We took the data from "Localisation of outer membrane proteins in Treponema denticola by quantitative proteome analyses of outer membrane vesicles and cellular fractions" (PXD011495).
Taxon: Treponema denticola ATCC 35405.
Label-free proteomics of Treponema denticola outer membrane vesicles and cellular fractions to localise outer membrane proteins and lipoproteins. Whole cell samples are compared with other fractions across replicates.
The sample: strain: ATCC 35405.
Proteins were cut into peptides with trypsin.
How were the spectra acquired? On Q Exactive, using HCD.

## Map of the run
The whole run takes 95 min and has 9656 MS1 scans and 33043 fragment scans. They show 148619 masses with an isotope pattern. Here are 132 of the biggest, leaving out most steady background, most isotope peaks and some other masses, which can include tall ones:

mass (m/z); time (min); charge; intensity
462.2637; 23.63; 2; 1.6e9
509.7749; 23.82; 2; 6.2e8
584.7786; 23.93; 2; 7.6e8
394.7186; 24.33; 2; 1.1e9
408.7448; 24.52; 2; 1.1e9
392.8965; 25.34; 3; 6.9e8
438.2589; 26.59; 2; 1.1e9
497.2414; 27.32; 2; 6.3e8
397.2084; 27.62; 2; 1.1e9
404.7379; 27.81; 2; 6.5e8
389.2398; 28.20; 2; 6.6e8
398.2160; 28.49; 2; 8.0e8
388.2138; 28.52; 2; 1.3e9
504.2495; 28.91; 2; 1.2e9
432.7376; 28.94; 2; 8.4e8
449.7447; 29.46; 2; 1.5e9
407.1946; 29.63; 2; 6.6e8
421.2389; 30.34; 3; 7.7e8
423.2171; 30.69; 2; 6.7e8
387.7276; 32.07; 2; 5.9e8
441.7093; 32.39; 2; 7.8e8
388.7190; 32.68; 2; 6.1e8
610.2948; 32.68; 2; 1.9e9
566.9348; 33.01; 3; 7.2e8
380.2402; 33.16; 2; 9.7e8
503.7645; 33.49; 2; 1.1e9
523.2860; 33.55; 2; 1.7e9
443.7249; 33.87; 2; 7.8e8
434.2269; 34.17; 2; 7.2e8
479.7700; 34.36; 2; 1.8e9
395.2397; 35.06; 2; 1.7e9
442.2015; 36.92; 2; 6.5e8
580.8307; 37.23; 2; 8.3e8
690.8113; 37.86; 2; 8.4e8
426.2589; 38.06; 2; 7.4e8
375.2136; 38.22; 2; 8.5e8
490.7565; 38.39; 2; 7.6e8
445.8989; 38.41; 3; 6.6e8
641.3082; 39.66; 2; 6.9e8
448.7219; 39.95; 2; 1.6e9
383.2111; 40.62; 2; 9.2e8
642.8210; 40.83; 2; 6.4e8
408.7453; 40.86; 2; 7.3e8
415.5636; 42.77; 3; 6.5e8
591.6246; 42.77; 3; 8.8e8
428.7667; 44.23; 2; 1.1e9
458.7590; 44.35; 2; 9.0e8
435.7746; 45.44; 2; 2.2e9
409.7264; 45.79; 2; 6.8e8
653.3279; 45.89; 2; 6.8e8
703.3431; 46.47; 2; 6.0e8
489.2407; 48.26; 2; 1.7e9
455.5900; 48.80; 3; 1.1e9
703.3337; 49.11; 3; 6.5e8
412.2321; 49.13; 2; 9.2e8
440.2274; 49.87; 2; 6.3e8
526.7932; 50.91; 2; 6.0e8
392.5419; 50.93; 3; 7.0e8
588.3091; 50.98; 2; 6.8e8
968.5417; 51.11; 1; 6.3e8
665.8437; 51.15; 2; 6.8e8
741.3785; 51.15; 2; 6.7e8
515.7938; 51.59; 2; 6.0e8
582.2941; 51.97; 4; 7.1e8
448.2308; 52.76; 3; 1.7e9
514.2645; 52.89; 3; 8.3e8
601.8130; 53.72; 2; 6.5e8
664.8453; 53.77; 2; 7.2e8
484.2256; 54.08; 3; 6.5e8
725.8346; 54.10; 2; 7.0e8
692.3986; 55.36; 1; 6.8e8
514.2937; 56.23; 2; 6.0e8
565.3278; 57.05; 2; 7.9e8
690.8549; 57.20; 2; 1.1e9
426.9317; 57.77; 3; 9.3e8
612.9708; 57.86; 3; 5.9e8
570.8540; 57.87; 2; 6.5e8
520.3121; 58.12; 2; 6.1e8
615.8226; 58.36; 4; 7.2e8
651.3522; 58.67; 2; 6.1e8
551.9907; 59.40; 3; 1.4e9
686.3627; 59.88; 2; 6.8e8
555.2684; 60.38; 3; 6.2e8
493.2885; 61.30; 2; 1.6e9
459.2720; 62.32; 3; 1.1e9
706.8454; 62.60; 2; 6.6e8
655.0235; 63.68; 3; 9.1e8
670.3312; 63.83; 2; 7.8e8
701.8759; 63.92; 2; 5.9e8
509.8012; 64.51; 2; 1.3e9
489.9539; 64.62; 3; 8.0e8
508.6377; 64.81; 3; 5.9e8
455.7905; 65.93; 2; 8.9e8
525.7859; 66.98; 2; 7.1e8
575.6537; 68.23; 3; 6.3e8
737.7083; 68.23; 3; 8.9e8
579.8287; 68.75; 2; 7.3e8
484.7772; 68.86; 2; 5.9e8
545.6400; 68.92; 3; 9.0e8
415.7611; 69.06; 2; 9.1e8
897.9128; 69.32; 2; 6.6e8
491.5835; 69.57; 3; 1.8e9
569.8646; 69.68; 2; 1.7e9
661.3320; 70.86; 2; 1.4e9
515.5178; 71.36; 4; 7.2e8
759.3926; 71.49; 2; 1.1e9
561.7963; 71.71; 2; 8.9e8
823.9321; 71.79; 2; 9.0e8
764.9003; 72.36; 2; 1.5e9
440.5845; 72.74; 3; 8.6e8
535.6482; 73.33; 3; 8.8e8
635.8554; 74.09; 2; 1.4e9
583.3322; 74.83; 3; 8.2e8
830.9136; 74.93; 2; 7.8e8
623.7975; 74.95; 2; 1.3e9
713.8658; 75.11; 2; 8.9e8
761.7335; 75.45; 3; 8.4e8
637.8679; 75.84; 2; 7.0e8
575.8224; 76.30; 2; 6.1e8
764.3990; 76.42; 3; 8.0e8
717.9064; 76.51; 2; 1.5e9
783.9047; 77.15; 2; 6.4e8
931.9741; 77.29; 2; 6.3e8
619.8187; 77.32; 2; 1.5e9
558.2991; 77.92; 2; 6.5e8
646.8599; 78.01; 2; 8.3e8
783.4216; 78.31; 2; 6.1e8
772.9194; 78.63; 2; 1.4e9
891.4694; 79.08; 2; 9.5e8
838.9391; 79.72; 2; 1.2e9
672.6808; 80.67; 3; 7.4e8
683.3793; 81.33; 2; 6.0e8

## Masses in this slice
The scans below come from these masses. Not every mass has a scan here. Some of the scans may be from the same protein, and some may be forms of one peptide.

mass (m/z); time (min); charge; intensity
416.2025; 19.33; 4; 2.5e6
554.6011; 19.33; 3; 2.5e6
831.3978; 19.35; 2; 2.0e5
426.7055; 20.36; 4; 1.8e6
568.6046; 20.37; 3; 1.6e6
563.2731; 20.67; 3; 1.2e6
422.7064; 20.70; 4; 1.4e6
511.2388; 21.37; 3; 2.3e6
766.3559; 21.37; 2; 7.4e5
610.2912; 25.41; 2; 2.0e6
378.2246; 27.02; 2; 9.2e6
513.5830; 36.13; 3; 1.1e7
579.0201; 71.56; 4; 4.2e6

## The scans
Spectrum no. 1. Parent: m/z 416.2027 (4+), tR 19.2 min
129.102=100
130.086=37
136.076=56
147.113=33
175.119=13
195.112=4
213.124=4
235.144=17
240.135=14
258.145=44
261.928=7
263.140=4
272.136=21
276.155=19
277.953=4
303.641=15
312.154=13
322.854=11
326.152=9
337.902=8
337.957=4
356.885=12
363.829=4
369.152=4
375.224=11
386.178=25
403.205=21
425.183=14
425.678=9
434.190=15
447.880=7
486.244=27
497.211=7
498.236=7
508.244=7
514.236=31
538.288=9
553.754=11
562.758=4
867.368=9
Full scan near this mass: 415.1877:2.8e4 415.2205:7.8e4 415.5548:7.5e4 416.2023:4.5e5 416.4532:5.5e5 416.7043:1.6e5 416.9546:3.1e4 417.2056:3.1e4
Annotation: 129.102 (y1-H2O), 130.086 (y1-NH3), 136.076 (immonium Y), 147.113 (y1), 235.144 (YV-CO internal), 258.145 (y2-H2O), 263.140 (YV internal), 272.136 (b2), 276.155 (y2), 326.152 (b5²⁺), 369.152 (b3-NH3), 375.224 (y3), 386.178 (b3), 425.183 (b7-H2O²⁺), 425.678 (b7-NH3²⁺), 434.190 (b7²⁺), 486.244 (a4), 497.211 (b4-NH3), 498.236 (b8²⁺), 514.236 (b4), 538.288 (y4), 553.754 (b9-H2O²⁺), 562.758 (b9²⁺), 867.368 (b7)
Plausible peptides: {"RDNQHTDKEYVEK": "high"}
Source protein: Small ribosomal subunit protein uS5 (rpsE, Q73PL5)

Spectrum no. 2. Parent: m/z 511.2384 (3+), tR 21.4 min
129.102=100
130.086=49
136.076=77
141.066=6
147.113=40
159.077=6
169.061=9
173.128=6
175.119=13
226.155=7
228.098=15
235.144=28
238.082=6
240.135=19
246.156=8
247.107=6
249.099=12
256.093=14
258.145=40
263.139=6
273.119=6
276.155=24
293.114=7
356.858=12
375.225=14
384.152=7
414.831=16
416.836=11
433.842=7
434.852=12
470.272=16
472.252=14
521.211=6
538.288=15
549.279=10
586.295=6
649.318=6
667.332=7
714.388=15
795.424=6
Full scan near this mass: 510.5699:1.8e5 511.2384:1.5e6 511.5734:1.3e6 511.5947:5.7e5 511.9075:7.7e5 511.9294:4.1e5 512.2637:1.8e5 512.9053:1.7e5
Relative to scan 1, the neutral mass is about 130.09 Da lighter. Shared peaks include scan 1's y1, y2, y3 and y4. Shifted by that mass: that scan's b3 to 256.093 (b2 here), b4 to 384.152 (b3 here).
Annotation: 129.102 (y1-H2O), 130.086 (y1-NH3), 136.076 (immonium Y), 147.113 (y1), 228.098 (a2), 235.144 (YV-CO internal), 238.082 (b2-H2O), 256.093 (b2), 258.145 (y2-H2O), 263.139 (YV internal), 276.155 (y2), 293.114 (EY internal), 375.225 (y3), 384.152 (b3), 521.211 (b4), 538.288 (y4), 649.318 (y5-H2O), 667.332 (y5), 795.424 (y6)
Plausible peptides: {"(+26)-DNQHTDKEYVEK": "fairly high"}
Source protein: Small ribosomal subunit protein uS5 (rpsE, Q73PL5)

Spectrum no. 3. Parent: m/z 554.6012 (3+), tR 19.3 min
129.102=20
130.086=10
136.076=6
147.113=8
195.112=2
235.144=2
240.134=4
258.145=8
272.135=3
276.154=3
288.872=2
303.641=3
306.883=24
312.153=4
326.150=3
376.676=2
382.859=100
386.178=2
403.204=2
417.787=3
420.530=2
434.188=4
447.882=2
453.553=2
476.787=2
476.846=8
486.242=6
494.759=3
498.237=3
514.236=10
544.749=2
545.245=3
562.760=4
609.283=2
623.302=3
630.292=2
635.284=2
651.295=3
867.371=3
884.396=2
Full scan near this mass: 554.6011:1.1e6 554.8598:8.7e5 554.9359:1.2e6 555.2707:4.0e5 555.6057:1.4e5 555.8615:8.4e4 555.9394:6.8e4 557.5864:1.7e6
Same neutral mass as scan 1, at another charge and at about the same time. Shared peaks include that scan's b4, b5²⁺, b7, b7²⁺, b8²⁺, b9²⁺, y1 and y2.
Annotation: 129.102 (y1-H2O), 130.086 (y1-NH3), 136.076 (immonium Y), 147.113 (y1), 258.145 (y2-H2O), 272.135 (b2), 276.154 (y2), 326.150 (b5²⁺), 376.676 (b6²⁺), 386.178 (b3), 434.188 (b7²⁺), 486.242 (a4), 498.237 (b8²⁺), 514.236 (b4), 562.760 (b9²⁺), 623.302 (a5), 630.292 (y10-NH3²⁺), 635.284 (b10-H2O²⁺), 651.295 (b5), 867.371 (b7)
Plausible peptides: {"RDNQHTDKEYVEK": "high"}
Source protein: Small ribosomal subunit protein uS5 (rpsE, Q73PL5)

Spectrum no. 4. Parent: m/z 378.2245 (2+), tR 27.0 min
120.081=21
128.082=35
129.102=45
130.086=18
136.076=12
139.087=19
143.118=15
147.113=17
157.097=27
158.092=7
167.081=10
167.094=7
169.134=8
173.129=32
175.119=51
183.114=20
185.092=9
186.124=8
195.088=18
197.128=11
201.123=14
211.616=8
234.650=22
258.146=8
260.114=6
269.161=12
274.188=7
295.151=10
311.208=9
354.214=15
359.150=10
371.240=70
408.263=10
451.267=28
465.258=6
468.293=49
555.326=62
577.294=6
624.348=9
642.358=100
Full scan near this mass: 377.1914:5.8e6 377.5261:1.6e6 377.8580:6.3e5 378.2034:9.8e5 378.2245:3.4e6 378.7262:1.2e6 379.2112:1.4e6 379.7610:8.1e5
Annotation: 157.097 (SP-CO internal), 158.092 (y1-NH3), 167.081 (SP-H2O internal), 169.134 (PV-CO internal), 173.129 (a2), 175.119 (y1), 183.114 (b2-H2O), 185.092 (SP internal), 197.128 (PV internal), 201.123 (b2), 234.650 (y4²⁺), 269.161 (y5-H2O²⁺), 274.188 (y2), 354.214 (y3-NH3), 371.240 (y3), 451.267 (y4-NH3), 468.293 (y4), 555.326 (y5), 624.348 (y6-H2O), 642.358 (y6)
Plausible peptides: {"ISSPPVR": "high"}
Source protein: Amidophosphoribosyltransferase (purF, Q73JL1)

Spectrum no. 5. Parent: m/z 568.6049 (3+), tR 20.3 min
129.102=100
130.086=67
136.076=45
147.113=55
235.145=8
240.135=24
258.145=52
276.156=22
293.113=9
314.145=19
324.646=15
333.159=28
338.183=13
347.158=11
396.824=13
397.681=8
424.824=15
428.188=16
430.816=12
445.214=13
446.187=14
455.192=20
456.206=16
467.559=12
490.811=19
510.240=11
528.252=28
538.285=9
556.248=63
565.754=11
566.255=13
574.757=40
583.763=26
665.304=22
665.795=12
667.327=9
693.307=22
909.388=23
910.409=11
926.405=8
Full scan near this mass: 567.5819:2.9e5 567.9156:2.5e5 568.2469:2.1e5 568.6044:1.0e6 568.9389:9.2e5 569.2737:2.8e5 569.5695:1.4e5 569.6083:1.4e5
Relative to scan 3, this peptide measures about 42.01 Da heavier. Recurring here: that scan's y1 and y2. Shifted by that mass, divided by the ion's charge: scan 3's b2 to 314.145, b3 to 428.188, b4 to 556.248, b5 to 693.307, b5²⁺ to 347.158.
Annotation: 129.102 (y1-H2O), 130.086 (y1-NH3), 136.076 (immonium Y), 147.113 (y1), 258.145 (y2-H2O), 276.156 (y2), 293.113 (EY internal), 314.145 (b2), 347.158 (b5²⁺), 397.681 (b6²⁺), 428.188 (b3), 446.187 (b7-H2O²⁺), 455.192 (b7²⁺), 510.240 (b8-H2O²⁺), 528.252 (a4), 538.285 (y4), 556.248 (b4), 574.757 (b9-H2O²⁺), 583.763 (b9²⁺), 665.304 (b10²⁺), 667.327 (y5), 693.307 (b5), 909.388 (b7)
Plausible peptides: {"(ac)-RDNQHTDKEYVEK": "fairly high"}
Source protein: Small ribosomal subunit protein uS5 (rpsE, Q73PL5)

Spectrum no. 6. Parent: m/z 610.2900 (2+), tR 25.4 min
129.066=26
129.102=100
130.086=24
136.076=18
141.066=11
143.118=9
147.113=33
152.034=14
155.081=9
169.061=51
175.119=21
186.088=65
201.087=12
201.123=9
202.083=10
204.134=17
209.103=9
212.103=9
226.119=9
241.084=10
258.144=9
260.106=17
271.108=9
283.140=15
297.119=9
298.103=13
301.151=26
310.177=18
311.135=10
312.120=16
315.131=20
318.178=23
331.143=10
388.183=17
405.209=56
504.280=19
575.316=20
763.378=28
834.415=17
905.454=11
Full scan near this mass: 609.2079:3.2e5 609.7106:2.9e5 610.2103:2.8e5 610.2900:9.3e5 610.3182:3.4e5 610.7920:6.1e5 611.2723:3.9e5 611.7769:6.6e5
Annotation: 129.066 (AG internal), 129.102 (y1-H2O), 130.086 (y1-NH3), 147.113 (y1), 169.061 (b2-NH3), 186.088 (b2), 201.087 (EA internal), 202.083 (SN internal), 204.134 (y2), 258.144 (AVS internal), 260.106 (AGM internal), 297.119 (b3-H2O), 298.103 (b3-NH3), 301.151 (y3-NH3), 315.131 (b3), 318.178 (y3), 331.143 (AAGM internal), 388.183 (y4-NH3), 405.209 (y4), 504.280 (y5), 575.316 (y6), 763.378 (y8), 834.415 (y9), 905.454 (y10)
Plausible peptides: {"GQEAAGMAVSNGK": "high"}
Source protein: Amidophosphoribosyltransferase (purF, Q73JL1)

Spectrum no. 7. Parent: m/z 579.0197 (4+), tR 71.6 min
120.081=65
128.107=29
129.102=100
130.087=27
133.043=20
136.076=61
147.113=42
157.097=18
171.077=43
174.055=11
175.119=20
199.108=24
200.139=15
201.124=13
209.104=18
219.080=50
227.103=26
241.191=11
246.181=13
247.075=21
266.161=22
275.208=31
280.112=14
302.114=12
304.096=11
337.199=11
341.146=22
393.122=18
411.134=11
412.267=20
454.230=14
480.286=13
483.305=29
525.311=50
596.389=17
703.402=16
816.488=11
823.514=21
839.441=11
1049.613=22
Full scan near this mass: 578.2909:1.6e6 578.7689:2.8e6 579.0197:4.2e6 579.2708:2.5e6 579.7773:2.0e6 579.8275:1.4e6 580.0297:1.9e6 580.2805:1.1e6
Annotation: 120.081 (immonium F), 129.102 (y1-H2O), 130.087 (y1-NH3), 133.043 (immonium C(cam)), 136.076 (immonium Y), 147.113 (y1), 157.097 (GV internal), 199.108 (PE-CO internal), 209.104 (AH internal), 219.080 (DM-CO internal), 227.103 (PE internal), 247.075 (DM internal), 266.161 (HK internal), 275.208 (y2), 304.096 (DMG internal), 337.199 (AHK internal), 341.146 (PEN internal), 393.122 (b3-H2O), 411.134 (b3), 412.267 (y3), 454.230 (PENL internal), 483.305 (y4), 525.311 (y9²⁺), 596.389 (y5), 823.514 (y7), 1049.613 (y9)
Plausible peptides: {"YSC(cam)FMGVDMGDPENLIAHKK isolated at M+1": "fairly high"}
Source protein: Amidophosphoribosyltransferase (purF, Q73JL1)

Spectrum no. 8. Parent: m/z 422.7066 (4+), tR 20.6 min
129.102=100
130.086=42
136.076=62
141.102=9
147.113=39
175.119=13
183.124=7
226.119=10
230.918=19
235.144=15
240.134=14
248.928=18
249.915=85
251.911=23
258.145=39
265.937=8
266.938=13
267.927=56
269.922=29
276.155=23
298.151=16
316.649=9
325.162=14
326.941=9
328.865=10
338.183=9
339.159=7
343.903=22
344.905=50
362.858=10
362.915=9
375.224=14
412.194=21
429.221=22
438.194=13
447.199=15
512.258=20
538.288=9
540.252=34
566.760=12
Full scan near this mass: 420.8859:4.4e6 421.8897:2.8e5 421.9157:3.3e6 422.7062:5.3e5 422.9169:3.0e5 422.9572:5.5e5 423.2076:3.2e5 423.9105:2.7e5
Relative to scan 3, the neutral mass is about 26.02 Da heavier. Recurring here: that scan's y1 and y2. Shifted by that mass, divided by the ion's charge: scan 3's b2 to 298.151, b3 to 412.194, b4 to 540.252, b5²⁺ to 339.159, b7²⁺ to 447.199.
Annotation: 129.102 (y1-H2O), 130.086 (y1-NH3), 136.076 (immonium Y), 147.113 (y1), 183.124 (b1), 258.145 (y2-H2O), 276.155 (y2), 298.151 (b2), 325.162 (y5-H2O²⁺), 339.159 (b5²⁺), 375.224 (y3), 412.194 (b3), 438.194 (b7-H2O²⁺), 447.199 (b7²⁺), 512.258 (a4), 538.288 (y4), 540.252 (b4), 566.760 (b9-H2O²⁺)
Plausible peptides: {"(+26)-RDNQHTDKEYVEK": "fairly high"}
Source protein: Small ribosomal subunit protein uS5 (rpsE, Q73PL5)

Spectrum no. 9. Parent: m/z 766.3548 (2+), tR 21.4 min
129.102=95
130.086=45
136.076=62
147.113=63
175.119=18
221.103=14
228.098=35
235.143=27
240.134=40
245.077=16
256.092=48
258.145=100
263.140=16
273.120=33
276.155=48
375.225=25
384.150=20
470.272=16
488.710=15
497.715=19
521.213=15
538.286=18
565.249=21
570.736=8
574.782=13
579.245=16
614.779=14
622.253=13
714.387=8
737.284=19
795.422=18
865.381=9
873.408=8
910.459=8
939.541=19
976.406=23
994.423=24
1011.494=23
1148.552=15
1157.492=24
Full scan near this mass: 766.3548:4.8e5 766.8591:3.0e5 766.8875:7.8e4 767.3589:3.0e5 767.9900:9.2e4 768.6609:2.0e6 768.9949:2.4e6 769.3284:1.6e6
The same neutral mass as scan 2, at another charge and at about the same time. Shared peaks include scan 2's b2, b3, b4, y1, y2, y3, y4 and y6.
Annotation: 129.102 (y1-H2O), 130.086 (y1-NH3), 136.076 (immonium Y), 147.113 (y1), 228.098 (a2), 235.143 (YV-CO internal), 256.092 (b2), 258.145 (y2-H2O), 263.140 (YV internal), 276.155 (y2), 375.225 (y3), 384.150 (b3), 488.710 (b8-H2O²⁺), 497.715 (b8²⁺), 521.213 (b4), 538.286 (y4), 570.736 (b9-NH3²⁺), 574.782 (y9²⁺), 579.245 (b9²⁺), 622.253 (b5), 737.284 (b6), 795.422 (y6), 865.381 (b7), 910.459 (y7), 976.406 (b8-H2O), 994.423 (b8), 1011.494 (y8), 1148.552 (y9), 1157.492 (b9)
Plausible peptides: {"(+26)-DNQHTDKEYVEK": "fairly high"}
Source protein: Small ribosomal subunit protein uS5 (rpsE, Q73PL5)

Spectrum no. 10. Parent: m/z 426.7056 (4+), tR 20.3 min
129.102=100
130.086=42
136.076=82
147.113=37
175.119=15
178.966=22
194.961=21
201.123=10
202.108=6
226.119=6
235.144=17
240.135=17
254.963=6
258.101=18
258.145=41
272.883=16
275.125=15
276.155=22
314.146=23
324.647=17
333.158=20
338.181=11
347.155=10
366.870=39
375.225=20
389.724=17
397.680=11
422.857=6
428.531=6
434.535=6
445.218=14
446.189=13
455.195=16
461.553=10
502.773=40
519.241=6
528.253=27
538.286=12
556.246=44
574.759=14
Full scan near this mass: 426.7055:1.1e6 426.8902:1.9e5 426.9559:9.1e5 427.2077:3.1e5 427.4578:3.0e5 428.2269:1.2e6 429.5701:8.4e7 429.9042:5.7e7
The same neutral mass as scan 5, in a different charge state and at about the same time. The peaks in common include scan 5's b2, b4, b5²⁺, b6²⁺, b7²⁺, y1, y2 and y4.
Annotation: 129.102 (y1-H2O), 130.086 (y1-NH3), 136.076 (immonium Y), 147.113 (y1), 258.145 (y2-H2O), 276.155 (y2), 314.146 (b2), 347.155 (b5²⁺), 375.225 (y3), 397.680 (b6²⁺), 446.189 (b7-H2O²⁺), 455.195 (b7²⁺), 519.241 (b8²⁺), 528.253 (a4), 538.286 (y4), 556.246 (b4), 574.759 (b9-H2O²⁺)
Plausible peptides: {"(ac)-RDNQHTDKEYVEK": "fairly high"}
Source protein: Small ribosomal subunit protein uS5 (rpsE, Q73PL5)

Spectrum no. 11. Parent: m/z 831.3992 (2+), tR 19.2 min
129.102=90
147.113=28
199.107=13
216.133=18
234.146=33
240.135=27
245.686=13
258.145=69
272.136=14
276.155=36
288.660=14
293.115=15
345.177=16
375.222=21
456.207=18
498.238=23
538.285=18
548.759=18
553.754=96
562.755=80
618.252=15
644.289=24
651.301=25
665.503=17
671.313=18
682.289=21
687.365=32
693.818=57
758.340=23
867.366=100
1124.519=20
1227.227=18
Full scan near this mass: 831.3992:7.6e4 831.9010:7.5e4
Same neutral mass as scan 3, at another charge and at about the same time. The peaks in common include scan 3's b2, b5, b7, b8²⁺, b9²⁺, y1 and y2.
Annotation: 129.102 (y1-H2O), 147.113 (y1), 258.145 (y2-H2O), 272.136 (b2), 276.155 (y2), 293.115 (EY internal), 345.177 (TDK internal), 375.222 (y3), 498.238 (b8²⁺), 538.285 (y4), 553.754 (b9-H2O²⁺), 562.755 (b9²⁺), 644.289 (b10²⁺), 651.301 (b5), 693.818 (b11²⁺), 758.340 (b12²⁺), 867.366 (b7), 1124.519 (b9)
Plausible peptides: {"RDNQHTDKEYVEK": "high"}
Source protein: Small ribosomal subunit protein uS5 (rpsE, Q73PL5)

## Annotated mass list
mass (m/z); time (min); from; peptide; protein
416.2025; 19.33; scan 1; RDNQHTDKEYVEK; rpsE
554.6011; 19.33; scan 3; RDNQHTDKEYVEK; rpsE
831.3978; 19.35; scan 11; RDNQHTDKEYVEK; rpsE
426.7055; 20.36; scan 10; (ac)-RDNQHTDKEYVEK; rpsE
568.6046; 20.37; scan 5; (ac)-RDNQHTDKEYVEK; rpsE
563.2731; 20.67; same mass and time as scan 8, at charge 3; (+26)-RDNQHTDKEYVEK; rpsE
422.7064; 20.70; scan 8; (+26)-RDNQHTDKEYVEK; rpsE
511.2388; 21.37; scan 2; (+26)-DNQHTDKEYVEK; rpsE
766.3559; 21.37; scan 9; (+26)-DNQHTDKEYVEK; rpsE
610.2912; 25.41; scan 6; GQEAAGMAVSNGK; purF
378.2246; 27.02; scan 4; ISSPPVR; purF
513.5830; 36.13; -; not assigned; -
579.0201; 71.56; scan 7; YSC(cam)FMGVDMGDPENLIAHKK isolated at M+1; purF

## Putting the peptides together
- Scans 1, 2, 3, 5, 8, 9, 10 and 11: 2 peptides of Small ribosomal subunit protein uS5 (rpsE, Q73PL5). These scans cover residues 9-21 of its 173 residues.
- Scans 4, 6 and 7: 3 peptides of Amidophosphoribosyltransferase (purF, Q73JL1). These scans cover residues 56-68 and 403-429 of its 487 residues.